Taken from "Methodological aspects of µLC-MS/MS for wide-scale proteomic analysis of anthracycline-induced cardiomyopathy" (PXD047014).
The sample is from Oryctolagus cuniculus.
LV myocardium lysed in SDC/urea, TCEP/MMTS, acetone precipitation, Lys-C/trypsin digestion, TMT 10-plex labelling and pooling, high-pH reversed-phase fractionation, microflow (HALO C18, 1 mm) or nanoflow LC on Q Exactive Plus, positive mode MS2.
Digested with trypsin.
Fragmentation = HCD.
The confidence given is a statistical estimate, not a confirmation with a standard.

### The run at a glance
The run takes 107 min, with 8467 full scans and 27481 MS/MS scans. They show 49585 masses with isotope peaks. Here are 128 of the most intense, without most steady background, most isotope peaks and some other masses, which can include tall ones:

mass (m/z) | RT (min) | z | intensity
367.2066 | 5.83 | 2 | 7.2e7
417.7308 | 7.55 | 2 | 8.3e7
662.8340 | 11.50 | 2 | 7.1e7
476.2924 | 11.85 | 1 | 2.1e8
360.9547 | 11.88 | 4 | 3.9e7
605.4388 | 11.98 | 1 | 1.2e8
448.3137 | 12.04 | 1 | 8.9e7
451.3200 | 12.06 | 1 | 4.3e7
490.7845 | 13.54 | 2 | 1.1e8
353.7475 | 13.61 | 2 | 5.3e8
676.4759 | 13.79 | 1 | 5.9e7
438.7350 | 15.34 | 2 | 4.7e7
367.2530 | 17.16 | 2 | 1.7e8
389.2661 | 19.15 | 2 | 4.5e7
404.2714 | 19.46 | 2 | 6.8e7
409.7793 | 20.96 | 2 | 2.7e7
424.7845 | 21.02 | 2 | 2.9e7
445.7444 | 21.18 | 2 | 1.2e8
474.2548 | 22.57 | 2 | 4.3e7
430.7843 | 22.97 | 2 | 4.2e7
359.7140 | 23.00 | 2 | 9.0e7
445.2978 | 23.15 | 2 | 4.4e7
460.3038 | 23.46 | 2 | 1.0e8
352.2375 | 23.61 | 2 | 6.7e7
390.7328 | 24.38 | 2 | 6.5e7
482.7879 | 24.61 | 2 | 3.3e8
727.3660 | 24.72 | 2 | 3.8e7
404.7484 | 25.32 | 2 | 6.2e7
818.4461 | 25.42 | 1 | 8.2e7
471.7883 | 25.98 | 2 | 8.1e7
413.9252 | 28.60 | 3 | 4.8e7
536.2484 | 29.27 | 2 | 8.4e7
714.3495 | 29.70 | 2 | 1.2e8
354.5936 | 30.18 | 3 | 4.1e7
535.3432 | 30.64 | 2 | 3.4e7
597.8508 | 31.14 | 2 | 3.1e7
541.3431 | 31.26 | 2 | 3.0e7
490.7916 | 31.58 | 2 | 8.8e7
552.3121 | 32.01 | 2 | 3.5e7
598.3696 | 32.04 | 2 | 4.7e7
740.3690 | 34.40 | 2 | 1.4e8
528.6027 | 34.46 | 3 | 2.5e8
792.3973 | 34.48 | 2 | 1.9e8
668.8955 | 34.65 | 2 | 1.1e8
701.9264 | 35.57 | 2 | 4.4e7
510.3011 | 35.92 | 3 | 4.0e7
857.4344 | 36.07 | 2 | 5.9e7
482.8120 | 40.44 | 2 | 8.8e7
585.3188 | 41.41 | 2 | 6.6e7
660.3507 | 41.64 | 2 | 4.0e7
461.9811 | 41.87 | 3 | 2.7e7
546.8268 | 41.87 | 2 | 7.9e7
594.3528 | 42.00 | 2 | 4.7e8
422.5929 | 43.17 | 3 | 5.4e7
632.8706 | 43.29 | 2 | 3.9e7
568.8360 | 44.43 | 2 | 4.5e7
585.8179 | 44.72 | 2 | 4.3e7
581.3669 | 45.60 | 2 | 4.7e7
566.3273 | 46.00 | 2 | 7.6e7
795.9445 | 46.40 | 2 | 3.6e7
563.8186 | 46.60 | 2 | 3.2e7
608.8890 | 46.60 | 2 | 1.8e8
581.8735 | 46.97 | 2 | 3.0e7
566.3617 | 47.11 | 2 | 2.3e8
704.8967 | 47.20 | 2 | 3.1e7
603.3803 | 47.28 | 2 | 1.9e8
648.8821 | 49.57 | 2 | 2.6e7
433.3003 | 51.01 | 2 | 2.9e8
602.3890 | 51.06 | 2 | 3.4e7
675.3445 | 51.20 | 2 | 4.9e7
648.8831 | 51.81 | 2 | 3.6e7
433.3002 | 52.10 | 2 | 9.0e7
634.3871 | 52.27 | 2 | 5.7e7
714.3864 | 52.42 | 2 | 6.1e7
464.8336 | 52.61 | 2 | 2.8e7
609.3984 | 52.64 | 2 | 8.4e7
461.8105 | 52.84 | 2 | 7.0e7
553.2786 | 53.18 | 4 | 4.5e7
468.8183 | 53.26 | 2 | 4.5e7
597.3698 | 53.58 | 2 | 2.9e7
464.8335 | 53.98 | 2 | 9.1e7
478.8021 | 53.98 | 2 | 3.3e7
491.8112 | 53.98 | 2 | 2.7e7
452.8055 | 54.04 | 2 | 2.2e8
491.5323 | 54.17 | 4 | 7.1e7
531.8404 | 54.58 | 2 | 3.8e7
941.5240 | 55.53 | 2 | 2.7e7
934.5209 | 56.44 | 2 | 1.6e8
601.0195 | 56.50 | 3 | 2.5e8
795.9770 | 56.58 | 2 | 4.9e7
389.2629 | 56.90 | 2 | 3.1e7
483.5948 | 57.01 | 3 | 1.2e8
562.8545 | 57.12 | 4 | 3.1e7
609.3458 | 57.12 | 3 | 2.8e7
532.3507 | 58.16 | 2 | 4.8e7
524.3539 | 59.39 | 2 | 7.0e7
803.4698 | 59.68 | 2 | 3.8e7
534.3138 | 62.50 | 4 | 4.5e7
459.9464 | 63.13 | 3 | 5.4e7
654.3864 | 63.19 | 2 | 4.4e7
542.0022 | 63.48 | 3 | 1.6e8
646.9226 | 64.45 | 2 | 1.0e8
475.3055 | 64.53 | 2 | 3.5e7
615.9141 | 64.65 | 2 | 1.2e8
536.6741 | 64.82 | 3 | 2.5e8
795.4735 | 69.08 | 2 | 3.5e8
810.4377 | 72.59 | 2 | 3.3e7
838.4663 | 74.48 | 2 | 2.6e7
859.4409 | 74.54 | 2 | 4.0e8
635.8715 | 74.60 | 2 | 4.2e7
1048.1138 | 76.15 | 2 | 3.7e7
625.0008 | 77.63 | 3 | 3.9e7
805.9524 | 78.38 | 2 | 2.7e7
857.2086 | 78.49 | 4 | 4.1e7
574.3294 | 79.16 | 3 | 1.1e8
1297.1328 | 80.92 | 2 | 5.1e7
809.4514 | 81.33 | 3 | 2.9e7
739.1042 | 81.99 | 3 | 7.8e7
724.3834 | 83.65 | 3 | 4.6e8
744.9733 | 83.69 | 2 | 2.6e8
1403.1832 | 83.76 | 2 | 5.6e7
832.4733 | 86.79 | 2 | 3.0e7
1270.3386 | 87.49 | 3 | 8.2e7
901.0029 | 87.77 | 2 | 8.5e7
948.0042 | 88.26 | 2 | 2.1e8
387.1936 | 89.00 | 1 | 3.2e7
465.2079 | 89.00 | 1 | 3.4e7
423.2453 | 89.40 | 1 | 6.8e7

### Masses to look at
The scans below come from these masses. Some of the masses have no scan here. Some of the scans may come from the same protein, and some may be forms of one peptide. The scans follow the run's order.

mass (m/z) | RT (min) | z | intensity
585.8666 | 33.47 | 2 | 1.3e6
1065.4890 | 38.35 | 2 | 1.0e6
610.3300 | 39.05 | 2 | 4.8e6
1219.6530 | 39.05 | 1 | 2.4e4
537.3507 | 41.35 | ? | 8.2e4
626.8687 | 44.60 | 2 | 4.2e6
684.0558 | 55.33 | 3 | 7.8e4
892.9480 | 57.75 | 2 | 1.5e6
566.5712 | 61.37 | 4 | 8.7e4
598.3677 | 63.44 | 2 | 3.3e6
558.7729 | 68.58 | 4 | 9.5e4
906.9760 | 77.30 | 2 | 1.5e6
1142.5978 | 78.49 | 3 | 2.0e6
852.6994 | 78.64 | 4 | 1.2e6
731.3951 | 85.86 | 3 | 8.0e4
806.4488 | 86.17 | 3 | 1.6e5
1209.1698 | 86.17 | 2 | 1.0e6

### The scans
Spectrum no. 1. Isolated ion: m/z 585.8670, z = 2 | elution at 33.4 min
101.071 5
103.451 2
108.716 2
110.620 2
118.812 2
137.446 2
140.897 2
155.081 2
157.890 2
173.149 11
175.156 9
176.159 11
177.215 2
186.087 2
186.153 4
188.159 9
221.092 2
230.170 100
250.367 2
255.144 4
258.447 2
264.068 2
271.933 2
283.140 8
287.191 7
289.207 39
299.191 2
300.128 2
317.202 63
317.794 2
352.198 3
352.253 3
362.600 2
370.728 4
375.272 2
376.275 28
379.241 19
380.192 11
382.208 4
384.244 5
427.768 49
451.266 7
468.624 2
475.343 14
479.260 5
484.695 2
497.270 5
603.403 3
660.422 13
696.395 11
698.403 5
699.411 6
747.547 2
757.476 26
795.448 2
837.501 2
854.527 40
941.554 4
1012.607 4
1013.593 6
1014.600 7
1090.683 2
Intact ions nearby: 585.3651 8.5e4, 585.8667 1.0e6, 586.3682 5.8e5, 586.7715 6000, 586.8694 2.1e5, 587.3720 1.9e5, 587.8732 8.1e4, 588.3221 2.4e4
Ions assigned: [(376.275, "y1 +K[TMT6plex]"), (475.343, "y2 +V"), (603.403, "y3 +Q"), (660.422, "y4 +G"), (757.476, "y5 +P"), (379.241, "y5^2+"), (854.527, "y6 +P"), (427.768, "y6^2+"), (317.202, "b1 +[TMT6plex]-S"), (795.448, "b6"), (370.728, "y5-NH3^2+"), (837.501, "y6-NH3"), (289.207, "a1"), (155.081, "int PG"), (186.087, "int GQ"), (283.140, "int PGQ"), (380.192, "int PPGQ"), (382.208, "int PGQV"), (479.260, "int PPGQV"), (101.071, "imm Q"), (230.170, "cleaved tag")]
Likeliest peptide: [TMT6plex]-SPPGQVK[TMT6plex]
Conf.: 0.99
Could also be: -
Protein: aldose reductase (AKR1B10, G1TV43)

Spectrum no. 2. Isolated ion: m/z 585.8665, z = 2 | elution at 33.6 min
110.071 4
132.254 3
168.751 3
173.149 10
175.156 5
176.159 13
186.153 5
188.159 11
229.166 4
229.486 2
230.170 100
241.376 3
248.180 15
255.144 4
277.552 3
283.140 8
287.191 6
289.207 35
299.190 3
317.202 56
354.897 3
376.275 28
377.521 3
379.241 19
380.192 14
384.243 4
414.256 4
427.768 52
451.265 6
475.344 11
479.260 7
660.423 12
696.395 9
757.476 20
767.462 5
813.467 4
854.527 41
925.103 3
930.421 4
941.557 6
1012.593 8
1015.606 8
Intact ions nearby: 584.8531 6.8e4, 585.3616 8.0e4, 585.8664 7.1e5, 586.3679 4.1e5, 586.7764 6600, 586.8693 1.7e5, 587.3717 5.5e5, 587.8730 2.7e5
The same precursor as scan 1 and at about the same time. Shared peaks include scan 1's b1, y1, y2, y4, y5, y5^2+, y6 and y6^2+.
Ions assigned: [(376.275, "y1 +K[TMT6plex]"), (475.344, "y2 +V"), (660.423, "y4 +GQ"), (757.476, "y5 +P"), (379.241, "y5^2+"), (854.527, "y6 +P"), (427.768, "y6^2+"), (317.202, "b1 +[TMT6plex]-S"), (414.256, "b2 +P"), (289.207, "a1"), (283.140, "int PGQ"), (380.192, "int PPGQ"), (479.260, "int PPGQV"), (230.170, "cleaved tag")]
Likeliest peptide: [TMT6plex]-SPPGQVK[TMT6plex]
Conf.: 0.95
Could also be: -
Protein: aldose reductase (AKR1B10, G1TV43)

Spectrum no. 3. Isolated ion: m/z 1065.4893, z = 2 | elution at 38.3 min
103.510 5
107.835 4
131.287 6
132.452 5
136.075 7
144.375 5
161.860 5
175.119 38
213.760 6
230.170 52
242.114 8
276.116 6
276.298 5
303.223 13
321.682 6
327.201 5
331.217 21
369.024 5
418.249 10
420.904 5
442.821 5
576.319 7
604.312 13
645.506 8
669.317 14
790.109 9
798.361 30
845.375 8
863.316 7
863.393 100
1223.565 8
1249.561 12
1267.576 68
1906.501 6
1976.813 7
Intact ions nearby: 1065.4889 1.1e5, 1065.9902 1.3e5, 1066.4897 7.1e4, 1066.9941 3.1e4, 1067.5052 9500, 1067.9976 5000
Ions assigned: [(175.119, "y1 +R"), (669.317, "y5"), (798.361, "y6 +E"), (1267.576, "y11"), (331.217, "b1 +[TMT6plex]-T"), (418.249, "b2 +S"), (604.312, "b4 +GE"), (863.393, "b7 +SGD"), (1249.561, "y11-H2O"), (845.375, "b7-H2O"), (303.223, "a1"), (576.319, "a4"), (242.114, "int PGS"), (136.075, "imm Y"), (230.170, "cleaved tag")]
Likeliest peptide: [TMT6plex]-TSGESGDPGSLDETTYER
Conf.: 0.90
Could also be: -
Protein: Frataxin, mitochondrial (FXN, G1T8N8)

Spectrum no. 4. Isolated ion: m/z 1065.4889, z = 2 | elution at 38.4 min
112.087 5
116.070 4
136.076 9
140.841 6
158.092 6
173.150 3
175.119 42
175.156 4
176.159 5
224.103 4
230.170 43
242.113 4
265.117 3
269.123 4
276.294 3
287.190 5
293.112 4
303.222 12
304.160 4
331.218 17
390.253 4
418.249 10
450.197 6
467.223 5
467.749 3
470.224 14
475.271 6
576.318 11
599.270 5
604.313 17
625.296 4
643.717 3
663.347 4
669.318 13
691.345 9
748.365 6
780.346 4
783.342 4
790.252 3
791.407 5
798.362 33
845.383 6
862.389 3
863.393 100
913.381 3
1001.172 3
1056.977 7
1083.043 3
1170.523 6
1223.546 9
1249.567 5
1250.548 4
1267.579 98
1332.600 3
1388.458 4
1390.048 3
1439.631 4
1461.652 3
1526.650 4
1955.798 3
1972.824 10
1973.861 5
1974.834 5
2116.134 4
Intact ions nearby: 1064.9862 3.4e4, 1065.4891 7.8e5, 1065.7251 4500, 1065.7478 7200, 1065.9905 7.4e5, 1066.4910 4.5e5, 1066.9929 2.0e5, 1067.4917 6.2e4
The same precursor as scan 3 and at about the same time. Recurring here: scan 3's b1, b2, b4, b7, y1, y5, y6 and y11.
Ions assigned: [(175.119, "y1 +R"), (304.160, "y2 +E"), (467.223, "y3 +Y"), (669.318, "y5 +TT"), (798.362, "y6 +E"), (913.381, "y7 +D"), (1170.523, "y10 +GSL"), (1267.579, "y11 +P"), (1439.631, "y13 +GD"), (1526.650, "y14 +S"), (331.218, "b1 +[TMT6plex]-T"), (418.249, "b2 +S"), (475.271, "b3 +G"), (604.313, "b4 +E"), (691.345, "b5 +S"), (748.365, "b6 +G"), (863.393, "b7 +D"), (1332.600, "b12"), (1461.652, "b13 +E"), (158.092, "y1-NH3"), (450.197, "y3-NH3"), (780.346, "y6-H2O"), (1249.567, "y11-H2O"), (1250.548, "y11-NH3"), (845.383, "b7-H2O"), (303.222, "a1"), (390.253, "a2"), (576.318, "a4"), (663.347, "a5"), (1056.977, "precursor-NH3^2+"), (224.103, "int PGS-H2O"), (242.113, "int PGS"), (265.117, "int TY"), (293.112, "int YE"), (470.224, "int PGSLD"), (599.270, "int PGSLDE"), (112.087, "imm R-NH3"), (136.076, "imm Y"), (230.170, "cleaved tag")]
Likeliest peptide: [TMT6plex]-TSGESGDPGSLDETTYER
Conf.: 0.99
Could also be: -
Protein: Frataxin, mitochondrial (FXN, G1T8N8)

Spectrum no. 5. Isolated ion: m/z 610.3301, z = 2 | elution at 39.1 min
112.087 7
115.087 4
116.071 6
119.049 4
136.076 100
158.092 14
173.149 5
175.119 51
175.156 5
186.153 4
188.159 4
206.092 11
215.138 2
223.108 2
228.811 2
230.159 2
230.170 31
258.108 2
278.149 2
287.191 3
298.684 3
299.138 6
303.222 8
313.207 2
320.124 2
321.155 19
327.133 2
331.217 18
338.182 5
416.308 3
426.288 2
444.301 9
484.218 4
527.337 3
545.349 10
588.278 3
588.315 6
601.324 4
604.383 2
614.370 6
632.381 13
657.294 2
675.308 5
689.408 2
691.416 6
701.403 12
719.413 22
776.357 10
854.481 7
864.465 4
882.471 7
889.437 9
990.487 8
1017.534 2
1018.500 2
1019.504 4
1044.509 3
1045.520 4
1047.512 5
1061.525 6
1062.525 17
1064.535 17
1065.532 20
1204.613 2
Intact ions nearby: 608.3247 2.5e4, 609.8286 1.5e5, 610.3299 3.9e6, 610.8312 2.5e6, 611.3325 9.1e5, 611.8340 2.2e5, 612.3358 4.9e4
Ions assigned: [(175.119, "y1 +R"), (338.182, "y2 +Y"), (588.278, "y4 +SY"), (675.308, "y5 +S"), (776.357, "y6 +T"), (889.437, "y7 +I"), (331.217, "b1 +[TMT6plex]-T"), (444.301, "b2 +I"), (545.349, "b3 +T"), (632.381, "b4 +S"), (719.413, "b5 +S"), (882.471, "b6 +Y"), (158.092, "y1-NH3"), (321.155, "y2-NH3"), (484.218, "y3-NH3"), (657.294, "y5-H2O"), (426.288, "b2-H2O"), (527.337, "b3-H2O"), (614.370, "b4-H2O"), (701.403, "b5-H2O"), (864.465, "b6-H2O"), (303.222, "a1"), (416.308, "a2"), (604.383, "a4"), (691.416, "a5"), (854.481, "a6"), (601.324, "precursor-H2O^2+"), (215.138, "int IT"), (299.138, "int YY-CO"), (327.133, "int YY"), (112.087, "imm R-NH3"), (136.076, "imm Y"), (230.170, "cleaved tag")]
Likeliest peptide: [TMT6plex]-TITSSYYR
Conf.: 0.99
Could also be: -
Protein: small monomeric GTPase (RAB1A, G1TCS8)

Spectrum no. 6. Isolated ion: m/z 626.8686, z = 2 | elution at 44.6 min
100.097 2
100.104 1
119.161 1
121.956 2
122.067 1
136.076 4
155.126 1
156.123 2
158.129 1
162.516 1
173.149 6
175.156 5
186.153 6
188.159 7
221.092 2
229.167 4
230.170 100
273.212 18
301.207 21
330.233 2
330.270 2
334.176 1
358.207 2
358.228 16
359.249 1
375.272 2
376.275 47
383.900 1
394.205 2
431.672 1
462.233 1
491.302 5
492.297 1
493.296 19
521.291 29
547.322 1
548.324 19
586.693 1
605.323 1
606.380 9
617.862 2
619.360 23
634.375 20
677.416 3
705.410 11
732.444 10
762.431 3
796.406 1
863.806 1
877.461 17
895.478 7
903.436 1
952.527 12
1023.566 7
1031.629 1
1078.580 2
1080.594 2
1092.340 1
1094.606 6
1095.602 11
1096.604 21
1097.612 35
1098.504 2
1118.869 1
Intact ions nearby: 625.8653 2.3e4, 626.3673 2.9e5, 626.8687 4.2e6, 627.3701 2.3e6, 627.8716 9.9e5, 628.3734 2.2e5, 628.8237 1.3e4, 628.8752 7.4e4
Ions assigned: [(376.275, "y1 +K[TMT6plex]"), (491.302, "y2 +D"), (548.324, "y3 +G"), (619.360, "y4 +A"), (732.444, "y5 +L"), (952.527, "y7 +GY"), (301.207, "b1 +[TMT6plex]-A"), (358.228, "b2 +G"), (521.291, "b3 +Y"), (634.375, "b4 +L"), (705.410, "b5 +A"), (762.431, "b6 +G"), (877.461, "b7 +D"), (359.249, "y1-NH3"), (273.212, "a1"), (330.233, "a2"), (493.296, "a3"), (606.380, "a4"), (677.416, "a5"), (617.862, "precursor-H2O^2+"), (221.092, "int GY"), (334.176, "int GYL"), (136.076, "imm Y"), (230.170, "cleaved tag")]
Likeliest peptide: [TMT6plex]-AGYLAGDK[TMT6plex]
Conf.: 0.99
Could also be: -
Protein: FERM domain-containing protein (MSN, G1SCP8)

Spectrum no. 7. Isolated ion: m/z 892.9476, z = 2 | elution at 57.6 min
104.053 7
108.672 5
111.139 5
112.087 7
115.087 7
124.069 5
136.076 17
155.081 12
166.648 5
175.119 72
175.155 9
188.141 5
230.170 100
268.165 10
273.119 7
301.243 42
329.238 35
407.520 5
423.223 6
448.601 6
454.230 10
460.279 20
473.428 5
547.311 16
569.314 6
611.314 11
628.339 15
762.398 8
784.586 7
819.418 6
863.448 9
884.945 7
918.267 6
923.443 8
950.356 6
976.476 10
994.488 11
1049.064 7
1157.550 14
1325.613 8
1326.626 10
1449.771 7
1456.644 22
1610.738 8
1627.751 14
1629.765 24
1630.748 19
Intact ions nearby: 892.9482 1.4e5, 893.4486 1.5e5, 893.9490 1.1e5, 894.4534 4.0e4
Ions assigned: [(175.119, "y1 +R"), (628.339, "y6"), (1325.613, "y13"), (1456.644, "y14 +M"), (329.238, "b1 +[TMT6plex]-V"), (460.279, "b2 +M"), (547.311, "b3 +S"), (762.398, "b6 +GGT"), (863.448, "b7 +T"), (994.488, "b8 +M"), (1157.550, "b9 +Y"), (273.119, "y2-NH3"), (611.314, "y6-NH3"), (976.476, "b8-H2O"), (301.243, "a1"), (155.081, "int PG"), (268.165, "int PGI"), (454.230, "int PGIAD"), (104.053, "imm M"), (112.087, "imm R-NH3"), (136.076, "imm Y"), (230.170, "cleaved tag"), (1326.626, "y13 iso1")]
Likeliest peptide: [TMT6plex]-VMSGGTTMYPGIADR
Conf.: 0.99
Could also be: -
Protein: Actin, alpha skeletal muscle (ACTA1, P68135)

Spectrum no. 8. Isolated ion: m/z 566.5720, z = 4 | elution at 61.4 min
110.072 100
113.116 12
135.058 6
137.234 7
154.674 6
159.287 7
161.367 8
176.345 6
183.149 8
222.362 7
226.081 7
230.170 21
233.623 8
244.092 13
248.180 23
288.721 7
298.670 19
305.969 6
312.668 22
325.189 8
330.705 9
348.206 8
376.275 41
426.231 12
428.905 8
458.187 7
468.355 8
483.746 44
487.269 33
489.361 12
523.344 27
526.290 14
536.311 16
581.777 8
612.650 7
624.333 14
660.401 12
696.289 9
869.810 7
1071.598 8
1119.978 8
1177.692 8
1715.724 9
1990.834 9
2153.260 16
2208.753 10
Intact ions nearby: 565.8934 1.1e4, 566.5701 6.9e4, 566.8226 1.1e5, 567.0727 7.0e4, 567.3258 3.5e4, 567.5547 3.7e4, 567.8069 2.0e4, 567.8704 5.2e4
Ions assigned: [(376.275, "y1 +K[TMT6plex]"), (523.344, "y2 +F"), (660.401, "y3 +H"), (330.705, "y3^2+"), (536.311, "y7^2+"), (487.269, "b2 +[TMT6plex]-EQ"), (624.333, "b3 +H"), (312.668, "b3^2+"), (426.231, "b5^2+ +VQ"), (483.746, "b6^2+ +D"), (244.092, "int QD"), (325.189, "int PIN"), (110.072, "imm H"), (230.170, "cleaved tag")]
Likeliest peptide: [TMT6plex]-EQHVQDIIPINSHFK[TMT6plex]
Conf.: 0.99
Could also be: -
Protein: Inositol polyphosphate 5-phosphatase OCRL (OCRL, A0A5F9C3F3)

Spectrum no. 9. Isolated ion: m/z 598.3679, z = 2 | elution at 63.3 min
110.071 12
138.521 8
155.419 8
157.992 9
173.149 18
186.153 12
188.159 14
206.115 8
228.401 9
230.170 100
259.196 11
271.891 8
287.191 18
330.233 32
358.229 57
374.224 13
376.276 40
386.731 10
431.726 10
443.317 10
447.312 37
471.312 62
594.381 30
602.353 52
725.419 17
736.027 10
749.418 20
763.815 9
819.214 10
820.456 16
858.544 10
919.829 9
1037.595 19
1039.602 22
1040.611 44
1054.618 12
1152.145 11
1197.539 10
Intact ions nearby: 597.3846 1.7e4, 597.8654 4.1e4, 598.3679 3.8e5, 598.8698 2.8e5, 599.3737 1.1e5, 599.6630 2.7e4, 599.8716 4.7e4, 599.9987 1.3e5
Ions assigned: [(376.276, "y1 +K[TMT6plex]"), (447.312, "y2 +A"), (594.381, "y3 +F"), (725.419, "y4 +M"), (287.191, "b1 +[TMT6plex]-G"), (358.229, "b2 +A"), (471.312, "b3 +L"), (602.353, "b4 +M"), (749.418, "b5 +F"), (820.456, "b6 +A"), (259.196, "a1"), (330.233, "a2"), (443.317, "a3"), (230.170, "cleaved tag")]
Likeliest peptide: [TMT6plex]-GALMFAK[TMT6plex]
Conf.: 0.99
Could also be: -
Protein: Synaptopodin-2 (SYNPO2, G1SW82)

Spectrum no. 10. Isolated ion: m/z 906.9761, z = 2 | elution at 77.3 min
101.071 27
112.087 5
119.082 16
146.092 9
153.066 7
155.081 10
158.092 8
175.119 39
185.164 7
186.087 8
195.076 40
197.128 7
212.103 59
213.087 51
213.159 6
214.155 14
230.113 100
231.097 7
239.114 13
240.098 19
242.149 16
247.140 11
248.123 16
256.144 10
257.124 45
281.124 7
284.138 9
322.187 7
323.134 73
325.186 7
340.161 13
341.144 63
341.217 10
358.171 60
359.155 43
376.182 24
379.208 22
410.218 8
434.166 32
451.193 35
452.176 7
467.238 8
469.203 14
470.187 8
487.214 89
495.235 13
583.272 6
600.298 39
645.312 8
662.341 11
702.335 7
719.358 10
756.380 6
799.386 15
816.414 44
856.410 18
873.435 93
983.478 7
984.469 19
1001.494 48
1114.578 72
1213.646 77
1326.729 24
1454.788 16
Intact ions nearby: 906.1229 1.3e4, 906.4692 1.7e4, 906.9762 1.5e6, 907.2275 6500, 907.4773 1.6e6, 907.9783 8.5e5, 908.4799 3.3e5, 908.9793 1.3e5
Ions assigned: [(175.119, "y1 +R"), (322.187, "y2 +F"), (379.208, "y3 +G"), (662.341, "y5 +PW"), (719.358, "y6 +G"), (816.414, "y7 +P"), (873.435, "y8 +G"), (1001.494, "y9 +Q"), (1114.578, "y10 +L"), (1213.646, "y11 +V"), (1326.729, "y12 +I"), (1454.788, "y13 +Q"), (231.097, "b2 +[Acetyl]-ST"), (359.155, "b3 +Q"), (487.214, "b4 +Q"), (600.298, "b5 +I"), (158.092, "y1-NH3"), (645.312, "y5-NH3"), (702.335, "y6-NH3"), (799.386, "y7-NH3"), (856.410, "y8-NH3"), (984.469, "y9-NH3"), (213.087, "b2-H2O"), (341.144, "b3-H2O"), (469.203, "b4-H2O"), (470.187, "b4-NH3"), (583.272, "b5-NH3"), (155.081, "int GP"), (185.164, "int IV-CO"), (186.087, "int QG"), (212.103, "int GPG"), (213.159, "int IV"), (214.155, "int QI-CO"), (230.113, "int TQ"), (242.149, "int QI"), (256.144, "int PW-CO"), (257.124, "int QQ"), (284.138, "int PW"), (340.161, "int QGPG"), (341.217, "int QIV"), (358.171, "int TQQ"), (495.235, "int PGPWG"), (101.071, "imm Q"), (112.087, "imm R-NH3")]
Likeliest peptide: [Acetyl]-STQQIVLQGPGPWGFR
Conf.: 0.99
Could also be: -
Protein: PDZ and LIM domain 1 (PDLIM1, G1T5T8)

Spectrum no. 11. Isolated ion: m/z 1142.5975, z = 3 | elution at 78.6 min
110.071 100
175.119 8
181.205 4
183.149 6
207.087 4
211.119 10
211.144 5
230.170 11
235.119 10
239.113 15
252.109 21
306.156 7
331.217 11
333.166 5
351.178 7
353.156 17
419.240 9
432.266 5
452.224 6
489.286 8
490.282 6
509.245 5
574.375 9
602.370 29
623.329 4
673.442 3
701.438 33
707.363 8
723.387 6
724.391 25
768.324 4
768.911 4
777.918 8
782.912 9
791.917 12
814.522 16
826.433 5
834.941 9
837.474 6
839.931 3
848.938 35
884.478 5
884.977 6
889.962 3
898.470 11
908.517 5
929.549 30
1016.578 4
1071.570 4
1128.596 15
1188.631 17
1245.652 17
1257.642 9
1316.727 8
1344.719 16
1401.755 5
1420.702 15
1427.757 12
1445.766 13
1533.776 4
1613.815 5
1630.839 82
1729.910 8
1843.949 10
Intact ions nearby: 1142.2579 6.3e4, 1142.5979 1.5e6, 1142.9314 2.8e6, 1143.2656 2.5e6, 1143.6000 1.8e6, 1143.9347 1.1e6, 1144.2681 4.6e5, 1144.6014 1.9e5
Ions assigned: [(175.119, "y1 +R"), (306.156, "y2 +M"), (419.240, "y3 +I"), (490.282, "y4 +A"), (724.391, "y6 +PH"), (837.474, "y7 +L"), (908.517, "y8 +A"), (1071.570, "y9 +Y"), (1128.596, "y10 +G"), (1257.642, "y11 +E"), (1420.702, "y12 +Y"), (1533.776, "y13 +I"), (1630.839, "y14 +P"), (1729.910, "y15 +V"), (1843.949, "y16 +N"), (331.217, "b1 +[TMT6plex]-T"), (432.266, "b2 +T"), (489.286, "b3 +G"), (602.370, "b4 +I"), (701.438, "b5 +V"), (814.522, "b6 +L"), (929.549, "b7 +D"), (1016.578, "b8 +S"), (1188.631, "b10 +GD"), (1245.652, "b11 +G"), (1344.719, "b12 +V"), (1445.766, "b13 +T"), (791.917, "b14^2+ +H"), (848.938, "b15^2+ +N"), (898.470, "b16^2+ +V"), (707.363, "y6-NH3"), (1613.815, "y14-NH3"), (1427.757, "b13-H2O"), (782.912, "b14-H2O^2+"), (839.931, "b15-H2O^2+"), (889.962, "b16-NH3^2+"), (574.375, "a4"), (673.442, "a5"), (1316.727, "a12"), (183.149, "int PI-CO"), (211.119, "int TH-CO"), (211.144, "int PI"), (235.119, "int PH"), (239.113, "int TH"), (252.109, "int HN"), (351.178, "int HNV"), (353.156, "int THN"), (452.224, "int VTHN"), (110.071, "imm H"), (230.170, "cleaved tag")]
Likeliest peptide: [TMT6plex]-TTGIVLDSGDGVTHNVPIYEGYALPHAIMR
Conf.: 0.99
Could also be: -
Protein: Actin, alpha skeletal muscle (ACTA1, P68135) (or a close relative)

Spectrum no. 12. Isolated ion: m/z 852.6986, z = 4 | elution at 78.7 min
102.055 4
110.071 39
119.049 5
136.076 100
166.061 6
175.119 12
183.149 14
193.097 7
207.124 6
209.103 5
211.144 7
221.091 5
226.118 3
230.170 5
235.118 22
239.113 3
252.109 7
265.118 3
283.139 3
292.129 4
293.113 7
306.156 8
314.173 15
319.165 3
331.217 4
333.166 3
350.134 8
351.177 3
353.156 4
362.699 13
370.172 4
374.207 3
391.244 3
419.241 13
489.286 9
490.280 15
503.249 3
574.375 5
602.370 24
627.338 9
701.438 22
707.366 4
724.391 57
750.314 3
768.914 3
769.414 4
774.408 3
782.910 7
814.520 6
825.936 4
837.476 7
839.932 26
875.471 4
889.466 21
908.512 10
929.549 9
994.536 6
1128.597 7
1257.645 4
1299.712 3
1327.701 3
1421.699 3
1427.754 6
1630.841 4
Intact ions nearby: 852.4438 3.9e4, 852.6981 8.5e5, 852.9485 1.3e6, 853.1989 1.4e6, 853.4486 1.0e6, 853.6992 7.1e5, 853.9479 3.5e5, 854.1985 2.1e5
Compared with scan 11, this peptide measures about 18.01 Da lighter. The peaks in common include scan 11's y3, y4, y6, y7, y8, y10, y11 and y14. Shifted by that mass, divided by the ion's charge: that scan's b13 to 1427.754, b14^2+ to 782.910, b15^2+ to 839.932, b16^2+ to 889.466.
Ions assigned: [(175.119, "y1 +R"), (306.156, "y2 +M"), (419.241, "y3 +I"), (490.280, "y4 +A"), (627.338, "y5 +H"), (314.173, "y5^2+"), (724.391, "y6 +P"), (362.699, "y6^2+"), (837.476, "y7 +L"), (908.512, "y8 +A"), (1128.597, "y10 +GY"), (1257.645, "y11 +E"), (1630.841, "y14 +PIY"), (331.217, "b1 +[TMT6plex]-T"), (489.286, "b3 +TG"), (602.370, "b4 +I"), (701.438, "b5 +V"), (814.520, "b6 +L"), (929.549, "b7 +D"), (1427.754, "b13"), (782.910, "b14^2+ +H"), (839.932, "b15^2+ +N"), (889.466, "b16^2+ +V"), (994.536, "b18^2+ +PI"), (707.366, "y6-NH3"), (574.375, "a4"), (183.149, "int PI-CO"), (193.097, "int GY-CO"), (207.124, "int PH-CO"), (209.103, "int HA"), (211.144, "int PI"), (221.091, "int GY"), (235.118, "int PH"), (239.113, "int TH"), (252.109, "int HN"), (265.118, "int YE-CO"), (292.129, "int GYA"), (293.113, "int YE"), (350.134, "int YEG"), (351.177, "int HNV"), (353.156, "int THN"), (374.207, "int PIY"), (503.249, "int PIYE"), (102.055, "imm E"), (110.071, "imm H"), (136.076, "imm Y"), (230.170, "cleaved tag")]
Likeliest peptide: [TMT6plex]-TTGIVLDS[Dehydrated]GDGVTHNVPIYEGYALPHAIMR
Conf.: 0.65
Could also be: [TMT6plex]-TTGIVLDSGD[Dehydrated]GVTHNVPIYEGYALPHAIMR (0.10); [TMT6plex]-TTGIVLDSGDGVT[Dehydrated]HNVPIYEGYALPHAIMR (0.10)
The site of the modification is ambiguous.
Protein: Actin, alpha skeletal muscle (ACTA1, P68135) (or a close relative)

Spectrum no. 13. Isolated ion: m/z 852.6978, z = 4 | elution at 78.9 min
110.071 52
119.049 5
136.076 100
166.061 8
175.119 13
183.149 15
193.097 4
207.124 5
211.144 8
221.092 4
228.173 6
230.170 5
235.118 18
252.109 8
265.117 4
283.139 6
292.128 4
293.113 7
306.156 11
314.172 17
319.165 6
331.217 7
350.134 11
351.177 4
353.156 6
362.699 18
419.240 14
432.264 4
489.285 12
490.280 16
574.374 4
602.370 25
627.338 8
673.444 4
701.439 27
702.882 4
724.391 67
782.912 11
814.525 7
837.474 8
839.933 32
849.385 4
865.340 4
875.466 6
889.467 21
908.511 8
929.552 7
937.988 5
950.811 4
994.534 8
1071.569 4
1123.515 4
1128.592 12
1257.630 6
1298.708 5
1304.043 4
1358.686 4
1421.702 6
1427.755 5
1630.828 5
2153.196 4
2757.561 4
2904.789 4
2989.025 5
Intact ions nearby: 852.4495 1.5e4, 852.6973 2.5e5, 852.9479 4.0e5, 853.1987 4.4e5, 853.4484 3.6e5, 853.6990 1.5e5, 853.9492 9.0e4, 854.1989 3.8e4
Against scan 11, the neutral mass is about 18.01 Da lighter. Shared peaks include scan 11's y4, y6, y7, y8, y9, y10, y11 and y14. Moved by the same mass, divided by the ion's charge: scan 11's b13 to 1427.755, b14^2+ to 782.912, b15^2+ to 839.933, b16^2+ to 889.467.
Ions assigned: [(175.119, "y1 +R"), (306.156, "y2 +M"), (419.240, "y3 +I"), (490.280, "y4 +A"), (627.338, "y5 +H"), (314.172, "y5^2+"), (724.391, "y6 +P"), (362.699, "y6^2+"), (837.474, "y7 +L"), (908.511, "y8 +A"), (1071.569, "y9 +Y"), (1128.592, "y10 +G"), (1257.630, "y11 +E"), (1630.828, "y14 +PIY"), (331.217, "b1 +[TMT6plex]-T"), (432.264, "b2 +T"), (489.285, "b3 +G"), (602.370, "b4 +I"), (701.439, "b5 +V"), (814.525, "b6 +L"), (929.552, "b7 +D"), (1427.755, "b13"), (782.912, "b14^2+ +H"), (839.933, "b15^2+ +N"), (889.467, "b16^2+ +V"), (937.988, "b17^2+ +P"), (994.534, "b18^2+ +I"), (574.374, "a4"), (673.444, "a5"), (183.149, "int PI-CO"), (193.097, "int GY-CO"), (207.124, "int PH-CO"), (211.144, "int PI"), (221.092, "int GY"), (235.118, "int PH"), (252.109, "int HN"), (265.117, "int YE-CO"), (292.128, "int GYA"), (293.113, "int YE"), (350.134, "int YEG"), (351.177, "int HNV"), (353.156, "int THN"), (110.071, "imm H"), (136.076, "imm Y"), (230.170, "cleaved tag")]
Likeliest peptide: [TMT6plex]-TTGIVLDS[Dehydrated]GDGVTHNVPIYEGYALPHAIMR
Conf.: 0.65
Could also be: [TMT6plex]-TTGIVLDSGD[Dehydrated]GVTHNVPIYEGYALPHAIMR (0.10); [TMT6plex]-TTGIVLDSGDGVT[Dehydrated]HNVPIYEGYALPHAIMR (0.10)
The site of the modification is ambiguous.
Protein: Actin, alpha skeletal muscle (ACTA1, P68135) (or a close relative)

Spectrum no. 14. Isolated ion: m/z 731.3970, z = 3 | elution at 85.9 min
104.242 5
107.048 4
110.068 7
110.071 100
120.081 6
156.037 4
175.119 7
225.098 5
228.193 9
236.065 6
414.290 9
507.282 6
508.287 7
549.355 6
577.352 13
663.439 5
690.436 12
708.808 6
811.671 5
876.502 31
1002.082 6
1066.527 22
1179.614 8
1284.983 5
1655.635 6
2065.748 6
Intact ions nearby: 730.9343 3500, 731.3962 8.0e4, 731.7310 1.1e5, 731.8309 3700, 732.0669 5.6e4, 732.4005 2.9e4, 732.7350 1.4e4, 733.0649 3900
Ions assigned: [(175.119, "y1 +R"), (1066.527, "y9"), (1179.614, "y10 +L"), (414.290, "b2 +[TMT6plex]-LA"), (577.352, "b3 +Y"), (690.436, "b4 +I"), (876.502, "b6 +AD"), (507.282, "b7^2+ +H"), (549.355, "a3"), (110.071, "imm H"), (120.081, "imm F")]
Likeliest peptide: [TMT6plex]-LAYIADHLGFSWTELAR
Conf.: 0.90
Could also be: -
Protein: Ankyrin 2 (ANK2, A0A5F9CNS6)

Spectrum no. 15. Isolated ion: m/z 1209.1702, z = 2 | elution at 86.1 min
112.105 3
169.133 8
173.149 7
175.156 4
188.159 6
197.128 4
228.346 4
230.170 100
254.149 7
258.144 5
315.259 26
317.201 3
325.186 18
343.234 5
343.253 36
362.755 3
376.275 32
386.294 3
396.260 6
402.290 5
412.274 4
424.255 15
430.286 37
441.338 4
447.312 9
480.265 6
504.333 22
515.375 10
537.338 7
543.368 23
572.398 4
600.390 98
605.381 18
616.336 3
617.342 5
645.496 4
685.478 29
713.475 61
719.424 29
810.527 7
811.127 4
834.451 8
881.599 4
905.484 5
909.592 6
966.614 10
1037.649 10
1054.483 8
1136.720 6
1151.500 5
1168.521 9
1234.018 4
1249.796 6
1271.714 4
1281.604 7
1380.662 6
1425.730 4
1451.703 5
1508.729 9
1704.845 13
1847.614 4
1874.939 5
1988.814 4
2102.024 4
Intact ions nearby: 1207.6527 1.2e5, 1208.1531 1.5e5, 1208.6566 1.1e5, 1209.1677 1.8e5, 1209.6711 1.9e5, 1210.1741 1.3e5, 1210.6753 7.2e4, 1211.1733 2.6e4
Ions assigned: [(376.275, "y1 +K[TMT6plex]"), (447.312, "y2 +A"), (504.333, "y3 +G"), (605.381, "y4 +T"), (719.424, "y5 +N"), (834.451, "y6 +D"), (905.484, "y7 +A"), (1054.483, "y8 +C[Methylthio]"), (1168.521, "y9 +N"), (1281.604, "y10 +I"), (1380.662, "y11 +V"), (1451.703, "y12 +A"), (1508.729, "y13 +G"), (1704.845, "y15 +PV"), (1874.939, "y17 +GL"), (343.253, "b1 +[TMT6plex]-I"), (430.286, "b2 +S"), (543.368, "b3 +L"), (600.390, "b4 +G"), (713.475, "b5 +L"), (810.527, "b6 +P"), (909.592, "b7 +V"), (966.614, "b8 +G"), (1037.649, "b9 +A"), (1136.720, "b10 +V"), (1249.796, "b11 +I"), (1151.500, "y9-NH3"), (412.274, "b2-H2O"), (315.259, "a1"), (402.290, "a2"), (515.375, "a3"), (572.398, "a4"), (685.478, "a5"), (881.599, "a7"), (169.133, "int PV-CO"), (197.128, "int PV"), (254.149, "int PVG"), (258.144, "int SLG"), (325.186, "int PVGA"), (424.255, "int PVGAV"), (537.338, "int PVGAVI"), (230.170, "cleaved tag")]
Likeliest peptide: [TMT6plex]-ISLGLPVGAVINC[Methylthio]ADNTGAK[TMT6plex]
Conf.: 0.99
Could also be: -
Protein: Large ribosomal subunit protein uL14 (RPL23, G1T6D1)

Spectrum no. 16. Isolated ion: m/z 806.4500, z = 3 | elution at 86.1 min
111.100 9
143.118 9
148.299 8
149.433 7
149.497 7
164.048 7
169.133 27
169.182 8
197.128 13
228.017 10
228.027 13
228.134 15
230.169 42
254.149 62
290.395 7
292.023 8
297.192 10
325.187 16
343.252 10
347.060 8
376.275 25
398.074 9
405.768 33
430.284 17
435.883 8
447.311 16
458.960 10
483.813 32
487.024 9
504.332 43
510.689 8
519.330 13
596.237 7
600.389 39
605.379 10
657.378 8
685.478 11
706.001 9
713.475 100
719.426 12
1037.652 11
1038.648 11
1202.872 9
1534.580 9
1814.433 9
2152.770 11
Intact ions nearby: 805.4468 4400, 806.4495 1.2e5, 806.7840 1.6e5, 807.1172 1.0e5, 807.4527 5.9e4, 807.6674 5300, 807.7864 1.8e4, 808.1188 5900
Same neutral mass as scan 15, at another charge and at about the same time. Recurring here: that scan's b4, b5, b9, y1, y2, y3, y4 and y5.
Ions assigned: [(376.275, "y1 +K[TMT6plex]"), (447.311, "y2 +A"), (504.332, "y3 +G"), (605.379, "y4 +T"), (719.426, "y5 +N"), (343.252, "b1 +[TMT6plex]-I"), (430.284, "b2 +S"), (600.389, "b4 +LG"), (713.475, "b5 +L"), (1037.652, "b9"), (685.478, "a5"), (228.134, "int VGA"), (254.149, "int PVG"), (325.187, "int PVGA"), (230.169, "cleaved tag"), (1038.648, "b9 iso1")]
Likeliest peptide: [TMT6plex]-ISLGLPVGAVINC[Methylthio]ADNTGAK[TMT6plex]
Conf.: 0.99
Could also be: -
Protein: Large ribosomal subunit protein uL14 (RPL23, G1T6D1)

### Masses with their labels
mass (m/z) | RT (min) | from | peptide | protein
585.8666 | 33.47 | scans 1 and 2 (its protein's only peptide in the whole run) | [TMT6plex]-SPPGQVK[TMT6plex] | AKR1B10 (rests on one peptide)
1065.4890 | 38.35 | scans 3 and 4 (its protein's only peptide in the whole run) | [TMT6plex]-TSGESGDPGSLDETTYER | FXN (rests on one peptide)
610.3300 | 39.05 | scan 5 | [TMT6plex]-TITSSYYR | RAB1A
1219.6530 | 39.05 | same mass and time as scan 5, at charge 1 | [TMT6plex]-TITSSYYR | RAB1A
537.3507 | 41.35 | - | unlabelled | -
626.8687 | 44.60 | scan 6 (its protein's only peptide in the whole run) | [TMT6plex]-AGYLAGDK[TMT6plex] | MSN (rests on one peptide)
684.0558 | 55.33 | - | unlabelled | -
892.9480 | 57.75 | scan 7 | [TMT6plex]-VMSGGTTMYPGIADR | ACTA1
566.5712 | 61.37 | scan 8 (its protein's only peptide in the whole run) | [TMT6plex]-EQHVQDIIPINSHFK[TMT6plex] | OCRL (rests on one peptide)
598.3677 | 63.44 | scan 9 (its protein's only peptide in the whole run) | [TMT6plex]-GALMFAK[TMT6plex] | SYNPO2 (rests on one peptide)
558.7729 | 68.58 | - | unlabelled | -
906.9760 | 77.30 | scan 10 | [Acetyl]-STQQIVLQGPGPWGFR | PDLIM1
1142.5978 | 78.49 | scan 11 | [TMT6plex]-TTGIVLDSGDGVTHNVPIYEGYALPHAIMR | ACTA1 (or a close relative)
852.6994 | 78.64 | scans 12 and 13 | [TMT6plex]-TTGIVLDS[Dehydrated]GDGVTHNVPIYEGYALPHAIMR (site uncertain) | ACTA1 (or a close relative)
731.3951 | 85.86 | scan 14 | [TMT6plex]-LAYIADHLGFSWTELAR | ANK2
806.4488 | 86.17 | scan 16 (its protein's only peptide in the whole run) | [TMT6plex]-ISLGLPVGAVINC[Methylthio]ADNTGAK[TMT6plex] | RPL23 (rests on one peptide)
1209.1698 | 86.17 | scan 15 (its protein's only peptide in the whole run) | [TMT6plex]-ISLGLPVGAVINC[Methylthio]ADNTGAK[TMT6plex] | RPL23 (rests on one peptide)

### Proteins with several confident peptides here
- Scans 7, 11, 12 and 13: 2 peptides of Actin, alpha skeletal muscle (ACTA1, P68135). These scans cover residues 150-179 and 300-314 of its 377 residues. 1 of the peptides could also come from a close relative.